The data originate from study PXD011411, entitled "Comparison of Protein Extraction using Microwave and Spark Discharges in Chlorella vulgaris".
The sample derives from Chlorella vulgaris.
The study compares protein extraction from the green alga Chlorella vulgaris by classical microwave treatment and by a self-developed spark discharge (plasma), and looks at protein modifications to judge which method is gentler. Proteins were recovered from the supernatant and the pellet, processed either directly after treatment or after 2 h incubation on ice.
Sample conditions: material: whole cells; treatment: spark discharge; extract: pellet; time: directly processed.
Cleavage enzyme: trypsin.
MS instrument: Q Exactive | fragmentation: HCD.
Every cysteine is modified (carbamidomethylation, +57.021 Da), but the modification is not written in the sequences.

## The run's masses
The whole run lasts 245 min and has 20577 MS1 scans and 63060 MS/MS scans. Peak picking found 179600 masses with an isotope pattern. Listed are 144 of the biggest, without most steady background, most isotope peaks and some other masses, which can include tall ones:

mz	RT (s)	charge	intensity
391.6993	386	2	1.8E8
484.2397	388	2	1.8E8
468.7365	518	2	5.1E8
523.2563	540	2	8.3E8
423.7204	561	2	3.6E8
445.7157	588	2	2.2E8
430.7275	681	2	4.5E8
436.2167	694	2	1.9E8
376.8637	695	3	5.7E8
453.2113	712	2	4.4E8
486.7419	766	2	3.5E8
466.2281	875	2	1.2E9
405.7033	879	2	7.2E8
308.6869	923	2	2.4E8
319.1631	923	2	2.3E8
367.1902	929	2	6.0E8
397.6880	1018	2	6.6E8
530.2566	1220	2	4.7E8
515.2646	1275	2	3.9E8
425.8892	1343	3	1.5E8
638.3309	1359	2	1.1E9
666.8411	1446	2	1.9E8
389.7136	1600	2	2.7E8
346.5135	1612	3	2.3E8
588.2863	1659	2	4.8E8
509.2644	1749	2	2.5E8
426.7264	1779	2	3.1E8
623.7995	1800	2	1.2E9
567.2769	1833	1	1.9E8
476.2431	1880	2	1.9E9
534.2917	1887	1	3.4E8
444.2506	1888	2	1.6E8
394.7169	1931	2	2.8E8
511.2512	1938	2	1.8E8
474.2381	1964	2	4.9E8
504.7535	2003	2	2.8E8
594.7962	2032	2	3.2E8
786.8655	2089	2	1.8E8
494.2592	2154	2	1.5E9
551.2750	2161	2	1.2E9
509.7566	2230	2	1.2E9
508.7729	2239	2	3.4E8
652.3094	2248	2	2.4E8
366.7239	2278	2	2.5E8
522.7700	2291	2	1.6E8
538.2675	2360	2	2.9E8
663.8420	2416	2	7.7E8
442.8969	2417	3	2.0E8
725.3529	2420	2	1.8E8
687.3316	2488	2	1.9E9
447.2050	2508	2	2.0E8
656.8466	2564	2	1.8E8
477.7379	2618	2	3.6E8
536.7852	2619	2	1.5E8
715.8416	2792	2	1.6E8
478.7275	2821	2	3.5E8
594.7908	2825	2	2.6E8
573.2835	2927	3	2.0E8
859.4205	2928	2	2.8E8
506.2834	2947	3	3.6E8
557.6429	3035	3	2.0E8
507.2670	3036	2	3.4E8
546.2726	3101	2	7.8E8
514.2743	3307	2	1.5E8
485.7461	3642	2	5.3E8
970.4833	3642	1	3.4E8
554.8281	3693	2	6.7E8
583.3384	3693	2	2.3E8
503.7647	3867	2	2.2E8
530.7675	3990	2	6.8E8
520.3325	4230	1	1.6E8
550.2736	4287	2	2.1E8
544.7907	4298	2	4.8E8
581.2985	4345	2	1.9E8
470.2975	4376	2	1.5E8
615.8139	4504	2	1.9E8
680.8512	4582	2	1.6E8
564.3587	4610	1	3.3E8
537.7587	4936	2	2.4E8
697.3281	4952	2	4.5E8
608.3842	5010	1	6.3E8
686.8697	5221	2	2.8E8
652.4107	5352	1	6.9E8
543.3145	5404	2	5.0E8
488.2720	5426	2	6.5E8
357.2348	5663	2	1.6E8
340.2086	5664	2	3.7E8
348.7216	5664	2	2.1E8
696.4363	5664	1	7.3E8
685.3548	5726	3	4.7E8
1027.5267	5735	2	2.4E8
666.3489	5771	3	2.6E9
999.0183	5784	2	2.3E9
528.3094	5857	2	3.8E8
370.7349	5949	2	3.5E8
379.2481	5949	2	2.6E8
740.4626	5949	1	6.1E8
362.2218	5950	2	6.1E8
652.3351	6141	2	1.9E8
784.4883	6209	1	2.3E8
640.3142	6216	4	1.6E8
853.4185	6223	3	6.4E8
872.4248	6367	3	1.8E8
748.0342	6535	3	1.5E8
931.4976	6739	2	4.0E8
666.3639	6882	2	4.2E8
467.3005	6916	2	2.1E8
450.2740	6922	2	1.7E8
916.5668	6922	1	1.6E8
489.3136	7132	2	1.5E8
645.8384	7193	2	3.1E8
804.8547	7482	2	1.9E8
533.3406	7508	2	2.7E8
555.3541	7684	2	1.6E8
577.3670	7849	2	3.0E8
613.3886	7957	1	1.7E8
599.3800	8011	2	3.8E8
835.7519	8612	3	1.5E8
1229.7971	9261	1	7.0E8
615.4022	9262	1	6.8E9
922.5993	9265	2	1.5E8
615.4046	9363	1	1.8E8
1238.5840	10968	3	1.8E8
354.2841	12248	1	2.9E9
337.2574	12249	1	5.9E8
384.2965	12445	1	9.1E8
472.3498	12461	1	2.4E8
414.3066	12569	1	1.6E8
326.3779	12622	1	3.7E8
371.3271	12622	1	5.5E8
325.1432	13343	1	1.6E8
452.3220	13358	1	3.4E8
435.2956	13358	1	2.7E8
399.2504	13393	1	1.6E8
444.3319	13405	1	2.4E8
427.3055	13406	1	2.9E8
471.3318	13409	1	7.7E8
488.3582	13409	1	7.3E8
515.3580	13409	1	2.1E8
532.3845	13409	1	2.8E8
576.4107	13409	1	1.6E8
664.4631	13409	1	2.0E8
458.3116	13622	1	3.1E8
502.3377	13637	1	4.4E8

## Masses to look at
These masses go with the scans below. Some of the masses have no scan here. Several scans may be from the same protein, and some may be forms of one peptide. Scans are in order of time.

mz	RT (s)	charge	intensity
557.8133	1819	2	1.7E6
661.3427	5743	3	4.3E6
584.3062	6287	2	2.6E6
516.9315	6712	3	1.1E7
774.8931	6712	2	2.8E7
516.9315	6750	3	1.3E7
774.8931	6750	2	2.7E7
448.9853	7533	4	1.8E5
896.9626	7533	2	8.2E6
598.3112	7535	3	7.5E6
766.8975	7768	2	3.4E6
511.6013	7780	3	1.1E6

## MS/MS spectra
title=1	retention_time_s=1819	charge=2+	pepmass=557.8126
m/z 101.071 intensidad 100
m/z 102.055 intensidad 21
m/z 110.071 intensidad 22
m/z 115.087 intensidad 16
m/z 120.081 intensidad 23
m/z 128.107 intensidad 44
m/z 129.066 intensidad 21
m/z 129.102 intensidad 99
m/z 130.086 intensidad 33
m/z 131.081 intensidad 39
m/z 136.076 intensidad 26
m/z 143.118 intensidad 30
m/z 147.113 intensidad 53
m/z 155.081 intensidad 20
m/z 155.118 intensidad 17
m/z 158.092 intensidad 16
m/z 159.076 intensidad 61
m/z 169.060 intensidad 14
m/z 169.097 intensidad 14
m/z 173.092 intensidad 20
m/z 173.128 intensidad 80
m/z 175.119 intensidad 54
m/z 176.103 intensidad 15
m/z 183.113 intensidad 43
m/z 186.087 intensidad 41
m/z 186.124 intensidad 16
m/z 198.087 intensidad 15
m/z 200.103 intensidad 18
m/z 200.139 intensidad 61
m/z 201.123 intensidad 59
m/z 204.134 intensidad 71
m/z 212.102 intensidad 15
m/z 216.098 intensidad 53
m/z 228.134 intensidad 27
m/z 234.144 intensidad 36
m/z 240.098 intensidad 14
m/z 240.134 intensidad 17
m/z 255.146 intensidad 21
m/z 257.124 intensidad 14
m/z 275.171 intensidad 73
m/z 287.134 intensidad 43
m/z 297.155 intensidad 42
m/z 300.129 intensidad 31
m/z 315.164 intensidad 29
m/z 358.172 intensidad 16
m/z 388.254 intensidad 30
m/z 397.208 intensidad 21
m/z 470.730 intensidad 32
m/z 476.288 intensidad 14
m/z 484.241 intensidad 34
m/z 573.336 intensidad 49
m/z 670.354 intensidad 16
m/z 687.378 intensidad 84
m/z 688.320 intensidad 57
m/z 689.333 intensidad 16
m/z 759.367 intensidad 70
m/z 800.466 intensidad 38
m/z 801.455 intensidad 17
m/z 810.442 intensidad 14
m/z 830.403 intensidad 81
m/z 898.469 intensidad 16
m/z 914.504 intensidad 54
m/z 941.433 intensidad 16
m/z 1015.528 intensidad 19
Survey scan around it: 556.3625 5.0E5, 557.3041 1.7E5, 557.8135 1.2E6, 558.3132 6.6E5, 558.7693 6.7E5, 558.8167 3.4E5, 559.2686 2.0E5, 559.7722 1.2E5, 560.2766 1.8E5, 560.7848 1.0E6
Suggested sequence: VTNLNGQIAGK
Assignment confidence: 0.99
Ions assigned: Imm-Q 101.071 | y1-H2O 129.102 | y1-NH3 130.086 | y1 147.113 | a2 173.128 | b2-H2O 183.113 | y2-H2O 186.124 | b2 201.123 | y2 204.134 | y3 275.171 | b3-H2O 297.155 | internal NGQ 300.129 | b3 315.164 | y4 388.254 | y6 573.336 | y7-NH3 670.354 | y7 687.378 | y8 800.466 | y9 914.504

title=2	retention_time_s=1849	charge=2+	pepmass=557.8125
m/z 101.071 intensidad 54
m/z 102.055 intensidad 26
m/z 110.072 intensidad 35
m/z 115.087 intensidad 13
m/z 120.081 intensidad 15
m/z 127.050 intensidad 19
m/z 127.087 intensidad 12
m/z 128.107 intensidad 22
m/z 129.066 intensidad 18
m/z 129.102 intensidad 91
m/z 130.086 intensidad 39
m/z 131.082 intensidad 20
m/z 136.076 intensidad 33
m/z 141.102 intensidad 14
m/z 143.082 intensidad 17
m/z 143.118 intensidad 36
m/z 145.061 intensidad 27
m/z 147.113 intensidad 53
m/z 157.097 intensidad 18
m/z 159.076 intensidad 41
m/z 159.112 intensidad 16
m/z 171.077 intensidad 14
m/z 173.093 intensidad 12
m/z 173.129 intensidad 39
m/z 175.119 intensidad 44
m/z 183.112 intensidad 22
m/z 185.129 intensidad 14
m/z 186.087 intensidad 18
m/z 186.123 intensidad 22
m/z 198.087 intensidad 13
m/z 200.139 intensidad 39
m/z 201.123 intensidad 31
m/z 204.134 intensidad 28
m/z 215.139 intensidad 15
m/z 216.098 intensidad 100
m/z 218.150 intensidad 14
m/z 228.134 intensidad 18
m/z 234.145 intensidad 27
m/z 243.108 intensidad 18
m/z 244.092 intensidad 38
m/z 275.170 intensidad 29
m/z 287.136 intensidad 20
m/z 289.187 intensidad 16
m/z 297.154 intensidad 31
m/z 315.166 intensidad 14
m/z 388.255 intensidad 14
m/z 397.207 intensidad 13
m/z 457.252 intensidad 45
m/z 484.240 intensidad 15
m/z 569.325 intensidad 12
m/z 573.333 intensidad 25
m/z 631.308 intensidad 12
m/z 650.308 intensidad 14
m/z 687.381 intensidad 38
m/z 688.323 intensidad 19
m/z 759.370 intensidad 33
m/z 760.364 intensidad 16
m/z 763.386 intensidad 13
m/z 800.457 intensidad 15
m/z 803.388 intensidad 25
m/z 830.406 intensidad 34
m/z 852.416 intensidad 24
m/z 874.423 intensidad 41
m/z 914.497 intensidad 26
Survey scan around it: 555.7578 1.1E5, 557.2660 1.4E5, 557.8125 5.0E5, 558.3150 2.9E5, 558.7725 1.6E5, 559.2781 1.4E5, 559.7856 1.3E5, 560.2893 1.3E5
Same precursor as scan 1. Recurring here: scan 1's y1, y2, y3, y4, y6, y7, y8 and y9.
Suggested sequence: VTNLNGQIAGK
Assignment confidence: 0.99
Ions assigned: Imm-Q 101.071 | y1-H2O 129.102 | y1-NH3 130.086 | y1 147.113 | a2 173.129 | b2-H2O 183.112 | y2-H2O 186.123 | b2 201.123 | y2 204.134 | y3 275.170 | b3-H2O 297.154 | b3 315.166 | y4 388.255 | y6 573.333 | y7 687.381 | y8 800.457 | y9 914.497

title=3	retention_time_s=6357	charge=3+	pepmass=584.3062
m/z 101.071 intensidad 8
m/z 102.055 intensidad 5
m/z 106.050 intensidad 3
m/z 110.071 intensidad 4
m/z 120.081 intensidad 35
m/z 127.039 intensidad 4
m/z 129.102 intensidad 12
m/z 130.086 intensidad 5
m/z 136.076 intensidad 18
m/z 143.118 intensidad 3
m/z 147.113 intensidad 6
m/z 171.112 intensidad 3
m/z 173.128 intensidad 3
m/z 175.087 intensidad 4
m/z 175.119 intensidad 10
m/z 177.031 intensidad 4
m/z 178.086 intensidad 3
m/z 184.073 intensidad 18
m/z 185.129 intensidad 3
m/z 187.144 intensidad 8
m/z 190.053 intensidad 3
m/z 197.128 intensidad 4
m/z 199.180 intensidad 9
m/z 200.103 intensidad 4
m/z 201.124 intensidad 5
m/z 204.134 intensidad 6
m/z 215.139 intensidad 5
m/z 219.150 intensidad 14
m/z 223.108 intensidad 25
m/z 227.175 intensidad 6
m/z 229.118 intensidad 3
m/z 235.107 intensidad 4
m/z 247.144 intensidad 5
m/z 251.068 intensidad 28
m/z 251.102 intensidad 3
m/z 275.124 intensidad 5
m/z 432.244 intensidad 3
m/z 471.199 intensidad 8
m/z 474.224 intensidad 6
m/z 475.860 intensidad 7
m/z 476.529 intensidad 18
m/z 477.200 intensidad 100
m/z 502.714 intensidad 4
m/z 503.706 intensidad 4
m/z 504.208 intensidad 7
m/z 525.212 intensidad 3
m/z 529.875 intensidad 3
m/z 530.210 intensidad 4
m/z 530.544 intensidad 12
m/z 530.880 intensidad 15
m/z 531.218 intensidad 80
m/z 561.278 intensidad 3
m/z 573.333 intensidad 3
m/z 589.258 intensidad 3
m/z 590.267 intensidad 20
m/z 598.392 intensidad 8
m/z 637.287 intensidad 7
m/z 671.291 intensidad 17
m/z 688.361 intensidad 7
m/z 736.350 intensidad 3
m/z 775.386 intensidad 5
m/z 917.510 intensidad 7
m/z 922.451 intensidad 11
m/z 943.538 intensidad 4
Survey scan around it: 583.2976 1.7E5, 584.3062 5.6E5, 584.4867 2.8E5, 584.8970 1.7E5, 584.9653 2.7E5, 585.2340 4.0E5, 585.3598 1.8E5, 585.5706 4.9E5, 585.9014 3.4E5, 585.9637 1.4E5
Against scan 1, this peptide measures about 636.29 Da heavier. The peaks in common include scan 1's y1, y2 and y6.
Suggested sequence: HHQAYVTNLNGQIAGK
Assignment confidence: 0.80
Ions assigned: Imm-Q 101.071 | Imm-H 110.071 | y1-H2O 129.102 | y1-NH3 130.086 | Imm-Y 136.076 | y1 147.113 | y2 204.134 | b2 275.124 | b4 474.224 | y6 573.333 | b5 637.287 | b6 736.350

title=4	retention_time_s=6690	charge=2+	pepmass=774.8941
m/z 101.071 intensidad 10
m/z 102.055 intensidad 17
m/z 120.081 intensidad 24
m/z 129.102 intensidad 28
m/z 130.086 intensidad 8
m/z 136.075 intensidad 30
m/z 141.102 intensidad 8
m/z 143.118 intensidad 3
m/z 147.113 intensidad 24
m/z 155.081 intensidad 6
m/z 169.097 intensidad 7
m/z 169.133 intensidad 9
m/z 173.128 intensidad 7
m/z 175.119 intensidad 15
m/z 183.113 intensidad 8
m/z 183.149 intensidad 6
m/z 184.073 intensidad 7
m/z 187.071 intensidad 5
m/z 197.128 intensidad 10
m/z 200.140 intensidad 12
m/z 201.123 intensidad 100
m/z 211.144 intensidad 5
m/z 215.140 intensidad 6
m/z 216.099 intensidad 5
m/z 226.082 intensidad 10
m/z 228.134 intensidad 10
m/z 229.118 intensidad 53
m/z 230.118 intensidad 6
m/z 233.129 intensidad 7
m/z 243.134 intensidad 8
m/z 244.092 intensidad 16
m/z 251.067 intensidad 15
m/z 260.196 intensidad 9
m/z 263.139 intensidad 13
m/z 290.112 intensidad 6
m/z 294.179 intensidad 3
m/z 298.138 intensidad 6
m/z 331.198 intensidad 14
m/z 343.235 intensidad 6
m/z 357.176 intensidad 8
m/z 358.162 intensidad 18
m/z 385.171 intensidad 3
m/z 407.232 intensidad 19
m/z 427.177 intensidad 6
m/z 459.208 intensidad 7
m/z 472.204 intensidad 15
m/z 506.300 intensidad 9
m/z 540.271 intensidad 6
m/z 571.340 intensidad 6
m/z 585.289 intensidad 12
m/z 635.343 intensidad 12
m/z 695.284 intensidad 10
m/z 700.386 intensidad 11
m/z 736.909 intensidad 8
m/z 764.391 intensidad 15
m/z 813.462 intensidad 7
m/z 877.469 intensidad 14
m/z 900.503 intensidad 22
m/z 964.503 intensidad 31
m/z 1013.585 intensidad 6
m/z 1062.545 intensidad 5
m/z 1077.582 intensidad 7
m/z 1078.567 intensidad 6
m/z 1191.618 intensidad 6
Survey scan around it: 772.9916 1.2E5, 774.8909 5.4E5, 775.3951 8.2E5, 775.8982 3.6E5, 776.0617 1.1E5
Suggested sequence: DLENLSIEEVM(ox)LK
Assignment confidence: 0.99
Ions assigned: Imm-E 102.055 | y1-H2O 129.102 | y1-NH3 130.086 | y1 147.113 | internal NL-CO 200.140 | a2 201.123 | internal LE-CO 215.140 | internal EN-CO 216.099 | internal EN-H2O 226.082 | internal NL 228.134 | b2 229.118 | internal LE 243.134 | internal EN 244.092 | y2 260.196 | y3-CH4SO 343.235 | internal LEN 357.176 | b3 358.162 | y3 407.232 | internal SIEE 459.208 | b4 472.204 | y4 506.300 | y5-CH4SO 571.340 | b5 585.289 | y5 635.343 | y6-CH4SO 700.386 | y6 764.391 | y7 877.469 | y8-CH4SO 900.503 | y8 964.503 | y9-CH4SO 1013.585 | y9 1077.582 | y10 1191.618

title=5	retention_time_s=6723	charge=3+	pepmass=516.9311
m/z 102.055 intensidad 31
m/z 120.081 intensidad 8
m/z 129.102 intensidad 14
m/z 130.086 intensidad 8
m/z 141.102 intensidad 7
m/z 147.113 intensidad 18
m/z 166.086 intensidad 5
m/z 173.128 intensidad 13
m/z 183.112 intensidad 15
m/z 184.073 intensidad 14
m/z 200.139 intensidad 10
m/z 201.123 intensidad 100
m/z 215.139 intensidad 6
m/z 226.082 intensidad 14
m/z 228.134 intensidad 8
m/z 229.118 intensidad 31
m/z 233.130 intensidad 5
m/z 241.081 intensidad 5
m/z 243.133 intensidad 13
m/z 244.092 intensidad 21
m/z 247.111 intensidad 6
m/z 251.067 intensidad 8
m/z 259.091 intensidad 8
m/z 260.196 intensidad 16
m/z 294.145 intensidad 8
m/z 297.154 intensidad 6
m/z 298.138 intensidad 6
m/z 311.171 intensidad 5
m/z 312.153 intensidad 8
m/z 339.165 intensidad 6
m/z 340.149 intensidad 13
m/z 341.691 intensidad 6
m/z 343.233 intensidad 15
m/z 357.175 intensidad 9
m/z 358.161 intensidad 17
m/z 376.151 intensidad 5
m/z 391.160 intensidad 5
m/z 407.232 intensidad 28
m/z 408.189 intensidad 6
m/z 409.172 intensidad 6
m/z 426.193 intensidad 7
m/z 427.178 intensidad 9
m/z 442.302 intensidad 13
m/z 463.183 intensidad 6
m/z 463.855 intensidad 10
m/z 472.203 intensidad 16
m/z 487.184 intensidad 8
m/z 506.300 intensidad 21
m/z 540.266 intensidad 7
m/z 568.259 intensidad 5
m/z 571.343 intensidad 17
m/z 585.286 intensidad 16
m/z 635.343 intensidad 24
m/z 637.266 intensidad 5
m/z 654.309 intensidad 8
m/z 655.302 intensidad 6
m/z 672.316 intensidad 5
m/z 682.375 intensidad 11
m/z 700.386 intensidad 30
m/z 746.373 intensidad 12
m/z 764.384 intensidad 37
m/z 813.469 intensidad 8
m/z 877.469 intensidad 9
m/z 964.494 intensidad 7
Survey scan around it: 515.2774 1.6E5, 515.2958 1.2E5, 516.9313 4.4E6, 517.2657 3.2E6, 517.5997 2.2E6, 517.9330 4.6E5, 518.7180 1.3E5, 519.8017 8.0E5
The same neutral mass as scan 4, in a different charge state. Recurring here: scan 4's y1, y2, y3, y4, y5, y6, y7 and y8.
Suggested sequence: DLENLSIEEVM(ox)LK
Assignment confidence: 0.99
Ions assigned: Imm-E 102.055 | y1-H2O 129.102 | y1-NH3 130.086 | y1 147.113 | internal NL-CO 200.139 | a2 201.123 | internal LE-CO 215.139 | internal EN-H2O 226.082 | internal NL 228.134 | b2 229.118 | internal EE-H2O 241.081 | internal LE 243.133 | internal EN 244.092 | internal VM(ox) 247.111 | internal EE 259.091 | y2 260.196 | internal LEN-H2O 339.165 | b3-H2O 340.149 | y3-CH4SO 343.233 | internal LEN 357.175 | b3 358.161 | internal EVM(ox) 376.151 | y3 407.232 | y4-CH4SO 442.302 | b4 472.203 | y4 506.300 | b5-NH3 568.259 | y5-CH4SO 571.343 | b5 585.286 | y5 635.343 | b6-H2O 654.309 | b6 672.316 | y6-CH4SO 700.386 | y6-H2O 746.373 | y6 764.384 | y7-CH4SO 813.469 | y7 877.469 | y8 964.494

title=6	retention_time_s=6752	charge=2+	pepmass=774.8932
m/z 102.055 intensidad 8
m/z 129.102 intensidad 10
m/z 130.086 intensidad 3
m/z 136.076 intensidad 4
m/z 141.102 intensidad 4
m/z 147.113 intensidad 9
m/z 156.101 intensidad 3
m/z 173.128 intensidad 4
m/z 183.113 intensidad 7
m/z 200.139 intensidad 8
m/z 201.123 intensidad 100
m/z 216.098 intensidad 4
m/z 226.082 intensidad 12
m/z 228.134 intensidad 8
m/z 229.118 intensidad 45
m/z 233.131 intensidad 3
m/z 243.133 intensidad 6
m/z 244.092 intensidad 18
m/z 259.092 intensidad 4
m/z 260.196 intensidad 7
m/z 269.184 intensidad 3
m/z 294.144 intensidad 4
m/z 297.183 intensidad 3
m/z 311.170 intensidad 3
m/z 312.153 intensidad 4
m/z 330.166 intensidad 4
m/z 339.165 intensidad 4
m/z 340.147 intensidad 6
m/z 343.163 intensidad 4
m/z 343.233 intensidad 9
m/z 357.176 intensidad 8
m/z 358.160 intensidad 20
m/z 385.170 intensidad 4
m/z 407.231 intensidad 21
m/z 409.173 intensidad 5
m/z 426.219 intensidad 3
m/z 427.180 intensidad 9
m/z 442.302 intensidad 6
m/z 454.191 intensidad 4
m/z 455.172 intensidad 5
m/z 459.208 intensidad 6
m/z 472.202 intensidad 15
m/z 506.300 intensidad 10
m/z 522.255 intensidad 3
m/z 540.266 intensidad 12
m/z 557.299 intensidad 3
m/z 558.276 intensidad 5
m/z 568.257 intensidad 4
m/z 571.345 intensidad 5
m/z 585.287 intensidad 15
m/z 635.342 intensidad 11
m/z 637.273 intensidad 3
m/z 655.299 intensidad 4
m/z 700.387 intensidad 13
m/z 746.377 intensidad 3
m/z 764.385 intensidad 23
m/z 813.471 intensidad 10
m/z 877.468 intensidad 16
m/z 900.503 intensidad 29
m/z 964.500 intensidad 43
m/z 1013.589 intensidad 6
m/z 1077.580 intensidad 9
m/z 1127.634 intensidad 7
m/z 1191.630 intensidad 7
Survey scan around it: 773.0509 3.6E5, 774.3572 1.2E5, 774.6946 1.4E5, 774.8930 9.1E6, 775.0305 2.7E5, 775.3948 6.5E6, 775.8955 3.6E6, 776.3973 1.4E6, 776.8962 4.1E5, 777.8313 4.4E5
The same neutral mass as scan 5, at another charge and at about the same time. Shared peaks include scan 5's y1, y2, y3, y4, y5, y6, y7 and y8.
Suggested sequence: DLENLSIEEVM(ox)LK
Assignment confidence: 0.99
Ions assigned: Imm-E 102.055 | y1-H2O 129.102 | y1-NH3 130.086 | y1 147.113 | internal NL-CO 200.139 | a2 201.123 | internal EN-CO 216.098 | internal EN-H2O 226.082 | internal NL 228.134 | b2 229.118 | internal LE 243.133 | internal EN 244.092 | internal EE 259.092 | y2 260.196 | a3 330.166 | internal LEN-H2O 339.165 | b3-H2O 340.147 | y3-CH4SO 343.233 | internal LEN 357.176 | b3 358.160 | y3 407.231 | y4-CH4SO 442.302 | b4-H2O 454.191 | b4-NH3 455.172 | internal SIEE 459.208 | b4 472.202 | y4 506.300 | b5-NH3 568.257 | y5-CH4SO 571.345 | b5 585.287 | y5 635.342 | y6-CH4SO 700.387 | y6-H2O 746.377 | y6 764.385 | y7-CH4SO 813.471 | y7 877.468 | y8-CH4SO 900.503 | y8 964.500 | y9-CH4SO 1013.589 | y9 1077.580 | y10-CH4SO 1127.634 | y10 1191.630

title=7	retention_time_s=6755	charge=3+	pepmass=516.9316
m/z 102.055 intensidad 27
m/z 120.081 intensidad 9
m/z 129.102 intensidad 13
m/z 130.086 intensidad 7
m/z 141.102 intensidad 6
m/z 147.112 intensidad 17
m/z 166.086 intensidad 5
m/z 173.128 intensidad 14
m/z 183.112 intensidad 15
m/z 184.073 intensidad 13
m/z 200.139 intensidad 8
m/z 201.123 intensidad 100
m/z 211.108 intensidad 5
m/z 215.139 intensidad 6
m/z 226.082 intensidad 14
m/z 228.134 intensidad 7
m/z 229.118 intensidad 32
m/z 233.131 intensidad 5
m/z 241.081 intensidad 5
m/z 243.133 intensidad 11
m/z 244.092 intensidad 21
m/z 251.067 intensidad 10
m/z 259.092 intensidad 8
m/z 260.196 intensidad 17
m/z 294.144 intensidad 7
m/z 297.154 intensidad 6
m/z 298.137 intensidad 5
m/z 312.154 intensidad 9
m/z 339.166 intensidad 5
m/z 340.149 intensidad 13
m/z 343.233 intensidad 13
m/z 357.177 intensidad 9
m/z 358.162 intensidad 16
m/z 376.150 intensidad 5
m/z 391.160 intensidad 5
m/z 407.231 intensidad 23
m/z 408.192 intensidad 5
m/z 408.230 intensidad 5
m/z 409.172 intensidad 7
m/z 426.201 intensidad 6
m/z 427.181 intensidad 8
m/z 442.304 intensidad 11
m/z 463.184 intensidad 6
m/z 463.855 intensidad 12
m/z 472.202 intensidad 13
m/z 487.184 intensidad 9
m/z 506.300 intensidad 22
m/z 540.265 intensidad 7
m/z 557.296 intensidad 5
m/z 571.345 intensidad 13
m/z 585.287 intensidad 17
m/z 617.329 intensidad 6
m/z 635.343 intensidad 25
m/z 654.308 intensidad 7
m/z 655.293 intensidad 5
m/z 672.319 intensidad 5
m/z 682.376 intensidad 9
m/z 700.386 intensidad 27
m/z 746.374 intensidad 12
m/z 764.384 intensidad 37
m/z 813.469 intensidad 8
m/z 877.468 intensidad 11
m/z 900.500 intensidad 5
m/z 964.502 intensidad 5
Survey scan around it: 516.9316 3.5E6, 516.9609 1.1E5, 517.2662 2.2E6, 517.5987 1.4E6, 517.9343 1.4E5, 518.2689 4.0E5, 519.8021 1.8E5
Same neutral mass as scan 4, in a different charge state. The peaks in common include that scan's y1, y2, y3, y4, y5, y6, y7 and y8.
Suggested sequence: DLENLSIEEVM(ox)LK
Assignment confidence: 0.99
Ions assigned: Imm-E 102.055 | y1-H2O 129.102 | y1-NH3 130.086 | y1 147.112 | internal NL-CO 200.139 | a2 201.123 | b2-H2O 211.108 | internal LE-CO 215.139 | internal EN-H2O 226.082 | internal NL 228.134 | b2 229.118 | internal EE-H2O 241.081 | internal LE 243.133 | internal EN 244.092 | internal EE 259.092 | y2 260.196 | internal LEN-H2O 339.166 | b3-H2O 340.149 | y3-CH4SO 343.233 | internal LEN 357.177 | b3 358.162 | internal EVM(ox) 376.150 | y3 407.231 | y4-CH4SO 442.304 | b4 472.202 | y4 506.300 | y5-CH4SO 571.345 | b5 585.287 | y5-H2O 617.329 | y5 635.343 | b6-H2O 654.308 | b6-NH3 655.293 | b6 672.319 | y6-CH4SO 700.386 | y6-H2O 746.374 | y6 764.384 | y7-CH4SO 813.469 | y7 877.468 | y8-CH4SO 900.500 | y8 964.502

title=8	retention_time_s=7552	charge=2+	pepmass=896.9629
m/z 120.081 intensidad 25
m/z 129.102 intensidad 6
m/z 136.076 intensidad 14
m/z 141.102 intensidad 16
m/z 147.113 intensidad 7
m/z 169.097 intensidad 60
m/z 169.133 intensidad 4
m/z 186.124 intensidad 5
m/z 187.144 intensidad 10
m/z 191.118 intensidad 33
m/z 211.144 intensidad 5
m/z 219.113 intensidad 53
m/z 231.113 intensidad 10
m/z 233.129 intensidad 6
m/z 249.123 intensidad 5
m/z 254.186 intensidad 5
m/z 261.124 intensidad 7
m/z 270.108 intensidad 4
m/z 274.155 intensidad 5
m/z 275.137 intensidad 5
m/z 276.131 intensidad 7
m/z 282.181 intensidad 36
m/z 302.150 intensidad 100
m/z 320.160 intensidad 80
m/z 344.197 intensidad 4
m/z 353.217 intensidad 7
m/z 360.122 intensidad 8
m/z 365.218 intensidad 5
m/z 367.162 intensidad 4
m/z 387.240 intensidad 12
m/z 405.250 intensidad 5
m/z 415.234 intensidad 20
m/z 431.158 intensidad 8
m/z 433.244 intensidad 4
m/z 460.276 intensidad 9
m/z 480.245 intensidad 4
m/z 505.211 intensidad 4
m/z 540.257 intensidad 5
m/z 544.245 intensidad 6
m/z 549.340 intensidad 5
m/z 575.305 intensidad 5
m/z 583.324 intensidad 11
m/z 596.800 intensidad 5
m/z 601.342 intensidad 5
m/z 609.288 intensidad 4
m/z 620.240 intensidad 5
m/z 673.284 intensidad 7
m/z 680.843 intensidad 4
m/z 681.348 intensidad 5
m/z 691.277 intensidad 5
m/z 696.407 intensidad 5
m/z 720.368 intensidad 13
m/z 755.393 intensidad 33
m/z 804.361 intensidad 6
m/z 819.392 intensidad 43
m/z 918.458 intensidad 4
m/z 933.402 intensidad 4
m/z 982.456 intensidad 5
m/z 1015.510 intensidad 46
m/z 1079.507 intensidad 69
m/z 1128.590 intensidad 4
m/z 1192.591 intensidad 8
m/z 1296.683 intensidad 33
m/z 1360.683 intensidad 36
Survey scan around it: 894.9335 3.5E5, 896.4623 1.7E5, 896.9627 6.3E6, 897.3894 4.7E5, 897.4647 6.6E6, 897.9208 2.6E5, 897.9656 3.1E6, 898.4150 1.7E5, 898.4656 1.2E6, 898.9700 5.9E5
Suggested sequence: AFTLPALPYPM(ox)DALEK
Assignment confidence: 0.98
Ions assigned: Imm-F 120.081 | y1-H2O 129.102 | Imm-Y 136.076 | internal PA-CO 141.102 | y1 147.113 | internal PA 169.097 | a2 191.118 | internal LP 211.144 | b2 219.113 | internal FT-H2O 231.113 | internal PY-CO 233.129 | internal FT 249.123 | internal PY 261.124 | internal LPA 282.181 | b3-H2O 302.150 | b3 320.160 | internal PM(ox)D 360.122 | a4 405.250 | b4-H2O 415.234 | internal PM(ox)DA 431.158 | b4 433.244 | y4 460.276 | internal PYPM(ox) 505.211 | y9++ 540.257 | internal PM(ox)DAL 544.245 | y5 575.305 | b6-H2O 583.324 | y10++ 596.800 | internal PYPM(ox)D 620.240 | internal PM(ox)DALE 673.284 | y12++ 680.843 | y12++ iso1 681.348 | internal PYPM(ox)DA 691.277 | b7-H2O 696.407 | y7-CH4SO 755.393 | y7 819.392 | y8-CH4SO 918.458 | y8 982.456 | y9-CH4SO 1015.510 | y9 1079.507 | y10-CH4SO 1128.590 | y10 1192.591 | y12-CH4SO 1296.683 | y12 1360.683

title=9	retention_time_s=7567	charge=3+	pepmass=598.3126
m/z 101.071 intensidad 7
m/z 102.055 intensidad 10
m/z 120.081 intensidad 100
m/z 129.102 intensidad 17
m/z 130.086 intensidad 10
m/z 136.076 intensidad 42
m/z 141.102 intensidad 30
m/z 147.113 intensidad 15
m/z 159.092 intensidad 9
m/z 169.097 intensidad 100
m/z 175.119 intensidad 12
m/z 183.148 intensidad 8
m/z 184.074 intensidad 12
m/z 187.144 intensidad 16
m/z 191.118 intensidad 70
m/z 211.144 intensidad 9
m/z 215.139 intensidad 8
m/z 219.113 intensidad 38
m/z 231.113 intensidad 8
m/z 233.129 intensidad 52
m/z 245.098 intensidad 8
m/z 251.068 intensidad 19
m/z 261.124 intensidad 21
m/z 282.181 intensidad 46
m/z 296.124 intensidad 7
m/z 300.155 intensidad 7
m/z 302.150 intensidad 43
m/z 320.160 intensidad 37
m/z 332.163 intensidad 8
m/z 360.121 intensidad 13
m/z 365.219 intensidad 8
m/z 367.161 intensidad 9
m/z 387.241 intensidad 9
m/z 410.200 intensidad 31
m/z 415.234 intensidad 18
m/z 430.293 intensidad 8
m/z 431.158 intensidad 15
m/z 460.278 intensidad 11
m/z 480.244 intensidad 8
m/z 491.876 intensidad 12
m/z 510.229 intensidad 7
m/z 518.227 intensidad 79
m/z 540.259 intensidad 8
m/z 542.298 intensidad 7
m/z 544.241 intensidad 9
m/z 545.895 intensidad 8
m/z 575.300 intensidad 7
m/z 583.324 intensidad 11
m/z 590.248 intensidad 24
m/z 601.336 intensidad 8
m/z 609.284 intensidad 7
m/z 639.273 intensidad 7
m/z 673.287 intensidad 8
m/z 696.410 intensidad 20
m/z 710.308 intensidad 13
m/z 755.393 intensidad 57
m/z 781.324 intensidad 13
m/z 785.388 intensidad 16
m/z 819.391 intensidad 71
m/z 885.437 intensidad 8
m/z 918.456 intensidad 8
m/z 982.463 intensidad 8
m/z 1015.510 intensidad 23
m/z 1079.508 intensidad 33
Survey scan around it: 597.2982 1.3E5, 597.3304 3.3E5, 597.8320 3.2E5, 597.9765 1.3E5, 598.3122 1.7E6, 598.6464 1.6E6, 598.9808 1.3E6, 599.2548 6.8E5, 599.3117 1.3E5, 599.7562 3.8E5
Same neutral mass as scan 8, in a different charge state and at about the same time. Shared peaks include that scan's b3, y1, y4, y5, y7, y8, y9 and y9++.
Suggested sequence: AFTLPALPYPM(ox)DALEK
Assignment confidence: 0.98
Ions assigned: Imm-E 102.055 | Imm-F 120.081 | y1-H2O 129.102 | y1-NH3 130.086 | Imm-Y 136.076 | internal PA-CO 141.102 | y1 147.113 | internal PA 169.097 | internal LP-CO 183.148 | internal TL-CO 187.144 | a2 191.118 | internal LP 211.144 | internal TL 215.139 | b2 219.113 | internal PY-CO 233.129 | internal PM(ox) 245.098 | internal PY 261.124 | internal LPA 282.181 | internal DAL 300.155 | b3-H2O 302.150 | b3 320.160 | internal PM(ox)D 360.121 | y7++ 410.200 | b4-H2O 415.234 | internal PM(ox)DA 431.158 | y4 460.278 | y9++ 540.259 | internal PALPY 542.298 | internal PM(ox)DAL 544.241 | y5 575.300 | b6-H2O 583.324 | b6 601.336 | internal PM(ox)DALE 673.287 | b7-H2O 696.410 | y7-CH4SO 755.393 | y7 819.391 | y8-CH4SO 918.456 | y8 982.463 | y9-CH4SO 1015.510 | y9 1079.508

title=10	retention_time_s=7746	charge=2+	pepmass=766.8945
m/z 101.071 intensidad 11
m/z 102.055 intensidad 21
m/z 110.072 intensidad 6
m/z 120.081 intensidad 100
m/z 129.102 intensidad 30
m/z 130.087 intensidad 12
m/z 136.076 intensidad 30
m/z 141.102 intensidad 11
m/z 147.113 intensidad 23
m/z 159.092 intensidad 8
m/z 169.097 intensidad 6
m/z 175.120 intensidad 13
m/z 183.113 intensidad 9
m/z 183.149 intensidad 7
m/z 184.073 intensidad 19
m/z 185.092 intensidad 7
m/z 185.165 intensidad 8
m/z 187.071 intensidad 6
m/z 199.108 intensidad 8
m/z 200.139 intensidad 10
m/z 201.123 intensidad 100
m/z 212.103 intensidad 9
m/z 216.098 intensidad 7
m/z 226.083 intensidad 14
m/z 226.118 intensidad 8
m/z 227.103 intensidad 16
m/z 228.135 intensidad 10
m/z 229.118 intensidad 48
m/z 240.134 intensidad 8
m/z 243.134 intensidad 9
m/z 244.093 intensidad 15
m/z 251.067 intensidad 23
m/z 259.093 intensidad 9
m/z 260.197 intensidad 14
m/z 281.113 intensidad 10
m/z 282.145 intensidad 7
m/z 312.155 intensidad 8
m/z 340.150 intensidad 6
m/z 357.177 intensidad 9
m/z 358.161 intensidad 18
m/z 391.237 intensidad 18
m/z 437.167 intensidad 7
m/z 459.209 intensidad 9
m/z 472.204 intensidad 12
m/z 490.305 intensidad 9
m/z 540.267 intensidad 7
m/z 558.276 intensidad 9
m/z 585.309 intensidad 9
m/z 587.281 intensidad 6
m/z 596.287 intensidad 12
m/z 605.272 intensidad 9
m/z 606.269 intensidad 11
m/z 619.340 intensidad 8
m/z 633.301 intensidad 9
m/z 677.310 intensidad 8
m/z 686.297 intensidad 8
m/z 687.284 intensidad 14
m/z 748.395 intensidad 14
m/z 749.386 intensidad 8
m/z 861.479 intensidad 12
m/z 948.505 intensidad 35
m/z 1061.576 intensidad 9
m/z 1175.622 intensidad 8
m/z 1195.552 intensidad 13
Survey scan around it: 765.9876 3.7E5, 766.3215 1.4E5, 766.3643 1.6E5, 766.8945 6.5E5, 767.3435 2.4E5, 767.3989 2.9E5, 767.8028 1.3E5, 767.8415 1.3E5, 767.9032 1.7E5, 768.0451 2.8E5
Relative to scan 5, the neutral mass is about 16.00 Da lighter. Recurring here: that scan's b2, b3, b4, y1 and y2. Shifted by that mass: that scan's y3 to 391.237, y4 to 490.305, y6 to 748.395, y7 to 861.479, y8 to 948.505.
Suggested sequence: DLENLSIEEVMLK
Assignment confidence: 0.99
Ions assigned: Imm-E 102.055 | y1-H2O 129.102 | y1-NH3 130.087 | y1 147.113 | a2 201.123 | b2 229.118 | y2 260.197 | b3-H2O 340.150 | internal LEN 357.177 | b3 358.161 | y3 391.237 | internal SIEE 459.209 | b4 472.204 | y4 490.305 | y6 748.395 | y7 861.479 | y8 948.505 | y10 1175.622

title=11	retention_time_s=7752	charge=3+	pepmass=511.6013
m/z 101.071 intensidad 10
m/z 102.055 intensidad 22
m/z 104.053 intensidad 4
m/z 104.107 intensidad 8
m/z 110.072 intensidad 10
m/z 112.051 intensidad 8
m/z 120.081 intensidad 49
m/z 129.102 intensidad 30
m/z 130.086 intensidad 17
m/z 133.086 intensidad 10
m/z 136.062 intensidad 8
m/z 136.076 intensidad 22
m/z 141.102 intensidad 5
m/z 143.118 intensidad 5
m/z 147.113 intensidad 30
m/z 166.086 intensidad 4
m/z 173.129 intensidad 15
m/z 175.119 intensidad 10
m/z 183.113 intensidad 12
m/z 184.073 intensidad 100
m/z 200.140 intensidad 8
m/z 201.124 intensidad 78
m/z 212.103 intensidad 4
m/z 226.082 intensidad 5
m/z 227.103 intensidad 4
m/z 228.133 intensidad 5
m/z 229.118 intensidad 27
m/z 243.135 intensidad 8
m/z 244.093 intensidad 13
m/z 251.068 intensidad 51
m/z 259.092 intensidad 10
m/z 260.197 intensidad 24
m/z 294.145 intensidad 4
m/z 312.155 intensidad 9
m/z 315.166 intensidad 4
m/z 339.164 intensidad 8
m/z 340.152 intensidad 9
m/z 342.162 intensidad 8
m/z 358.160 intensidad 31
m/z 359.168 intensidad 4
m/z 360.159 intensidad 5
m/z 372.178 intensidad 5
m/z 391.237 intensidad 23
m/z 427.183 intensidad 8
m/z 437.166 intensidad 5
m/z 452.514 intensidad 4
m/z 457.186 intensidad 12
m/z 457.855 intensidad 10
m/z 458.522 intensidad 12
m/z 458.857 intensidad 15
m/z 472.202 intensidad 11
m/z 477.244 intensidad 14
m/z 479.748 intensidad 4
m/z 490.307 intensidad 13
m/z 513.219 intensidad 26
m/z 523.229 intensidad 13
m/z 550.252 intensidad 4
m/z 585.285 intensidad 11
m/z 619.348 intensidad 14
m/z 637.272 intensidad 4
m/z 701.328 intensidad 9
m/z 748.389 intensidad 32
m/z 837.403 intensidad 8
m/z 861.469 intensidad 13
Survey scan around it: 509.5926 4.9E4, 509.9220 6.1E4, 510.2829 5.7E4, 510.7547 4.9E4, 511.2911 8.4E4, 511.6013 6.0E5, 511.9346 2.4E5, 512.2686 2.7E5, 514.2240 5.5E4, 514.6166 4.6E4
Same neutral mass as scan 10, at another charge and at about the same time. The peaks in common include scan 10's b3, b4, y1, y2, y3, y4, y6 and y7.
Suggested sequence: DLENLSIEEVMLK
Assignment confidence: 0.99
Ions assigned: Imm-E 102.055 | Imm-M 104.053 | y1-H2O 129.102 | y1-NH3 130.086 | y1 147.113 | a2 201.124 | b2 229.118 | y2 260.197 | internal NLS 315.166 | b3-H2O 340.152 | b3 358.160 | internal EVM 360.159 | internal IEE 372.178 | y3 391.237 | b4 472.202 | y4 490.307 | b5 585.285 | y5 619.348 | y6 748.389 | y7 861.469

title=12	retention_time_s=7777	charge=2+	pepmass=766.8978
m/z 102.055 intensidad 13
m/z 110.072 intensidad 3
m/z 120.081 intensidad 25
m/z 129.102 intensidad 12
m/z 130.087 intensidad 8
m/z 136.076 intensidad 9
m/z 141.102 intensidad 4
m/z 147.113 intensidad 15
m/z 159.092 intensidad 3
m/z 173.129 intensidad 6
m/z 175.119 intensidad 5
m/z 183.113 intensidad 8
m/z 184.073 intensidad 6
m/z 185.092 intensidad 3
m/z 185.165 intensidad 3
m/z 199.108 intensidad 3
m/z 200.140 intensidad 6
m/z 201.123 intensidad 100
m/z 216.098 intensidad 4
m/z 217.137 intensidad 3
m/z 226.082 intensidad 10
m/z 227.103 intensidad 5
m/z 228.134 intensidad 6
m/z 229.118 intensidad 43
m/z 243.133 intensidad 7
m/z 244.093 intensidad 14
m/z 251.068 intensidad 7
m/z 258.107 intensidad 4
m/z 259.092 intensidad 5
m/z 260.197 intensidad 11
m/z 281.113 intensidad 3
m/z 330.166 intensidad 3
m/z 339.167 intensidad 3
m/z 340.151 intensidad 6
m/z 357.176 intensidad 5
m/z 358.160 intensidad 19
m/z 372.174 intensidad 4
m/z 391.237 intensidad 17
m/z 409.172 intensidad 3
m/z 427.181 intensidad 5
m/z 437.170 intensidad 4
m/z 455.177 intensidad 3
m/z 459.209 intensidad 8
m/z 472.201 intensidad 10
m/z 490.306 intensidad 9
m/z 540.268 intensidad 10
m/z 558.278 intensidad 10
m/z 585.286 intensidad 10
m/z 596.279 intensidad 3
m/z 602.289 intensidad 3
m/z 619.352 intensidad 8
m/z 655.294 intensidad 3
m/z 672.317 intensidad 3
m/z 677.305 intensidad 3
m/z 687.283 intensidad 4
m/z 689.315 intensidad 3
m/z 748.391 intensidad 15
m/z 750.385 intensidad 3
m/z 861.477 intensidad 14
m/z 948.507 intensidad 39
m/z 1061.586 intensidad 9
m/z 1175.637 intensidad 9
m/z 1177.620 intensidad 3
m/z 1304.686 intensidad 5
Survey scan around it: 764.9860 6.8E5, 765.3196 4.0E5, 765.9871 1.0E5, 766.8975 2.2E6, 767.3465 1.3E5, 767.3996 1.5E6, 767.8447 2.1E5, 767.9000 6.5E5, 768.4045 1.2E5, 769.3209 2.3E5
Same neutral mass as scan 11, in a different charge state and at about the same time. Recurring here: scan 11's b5, y1, y2, y3, y4, y5, y6 and y7.
Suggested sequence: DLENLSIEEVMLK
Assignment confidence: 0.99
Ions assigned: Imm-E 102.055 | y1-H2O 129.102 | y1-NH3 130.087 | y1 147.113 | internal NL-CO 200.140 | a2 201.123 | internal EN-CO 216.098 | internal EN-H2O 226.082 | internal NL 228.134 | b2 229.118 | internal LE 243.133 | internal EN 244.093 | internal EE 259.092 | y2 260.197 | a3 330.166 | internal LEN-H2O 339.167 | b3-H2O 340.151 | internal LEN 357.176 | b3 358.160 | internal IEE 372.174 | y3 391.237 | b4-NH3 455.177 | internal SIEE 459.209 | b4 472.201 | y4 490.306 | b5 585.286 | y5 619.352 | b6-NH3 655.294 | b6 672.317 | y6 748.391 | y7 861.477 | y8 948.507 | y9 1061.586 | y10 1175.637 | y11 1304.686

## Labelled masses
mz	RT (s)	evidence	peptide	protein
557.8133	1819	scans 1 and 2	VTNLNGQIAGK	Superoxide dismutase (A0A9D4YZ89)
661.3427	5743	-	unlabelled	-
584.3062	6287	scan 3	HHQAYVTNLNGQIAGK (uncertain)	Superoxide dismutase (A0A9D4YZ89), if the peptide is right
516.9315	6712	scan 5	DLENLSIEEVM(ox)LK	Superoxide dismutase (A0A9D4YZ89)
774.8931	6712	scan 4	DLENLSIEEVM(ox)LK	Superoxide dismutase (A0A9D4YZ89)
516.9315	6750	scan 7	DLENLSIEEVM(ox)LK	Superoxide dismutase (A0A9D4YZ89)
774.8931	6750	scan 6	DLENLSIEEVM(ox)LK	Superoxide dismutase (A0A9D4YZ89)
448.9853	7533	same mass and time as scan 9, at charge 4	AFTLPALPYPM(ox)DALEK	Superoxide dismutase (A0A9D4YZ89)
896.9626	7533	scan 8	AFTLPALPYPM(ox)DALEK	Superoxide dismutase (A0A9D4YZ89)
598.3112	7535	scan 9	AFTLPALPYPM(ox)DALEK	Superoxide dismutase (A0A9D4YZ89)
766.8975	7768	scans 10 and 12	DLENLSIEEVMLK	Superoxide dismutase (A0A9D4YZ89)
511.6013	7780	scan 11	DLENLSIEEVMLK	Superoxide dismutase (A0A9D4YZ89)

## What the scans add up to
- Scans 1, 2, 4, 5, 6, 7, 8, 9, 10, 11 and 12: 3 peptides of Superoxide dismutase (D9Q98_003245, A0A9D4YZ89). These scans cover residues 33-48 and 68-91 of its 234 residues. Scan 3 may belong here too.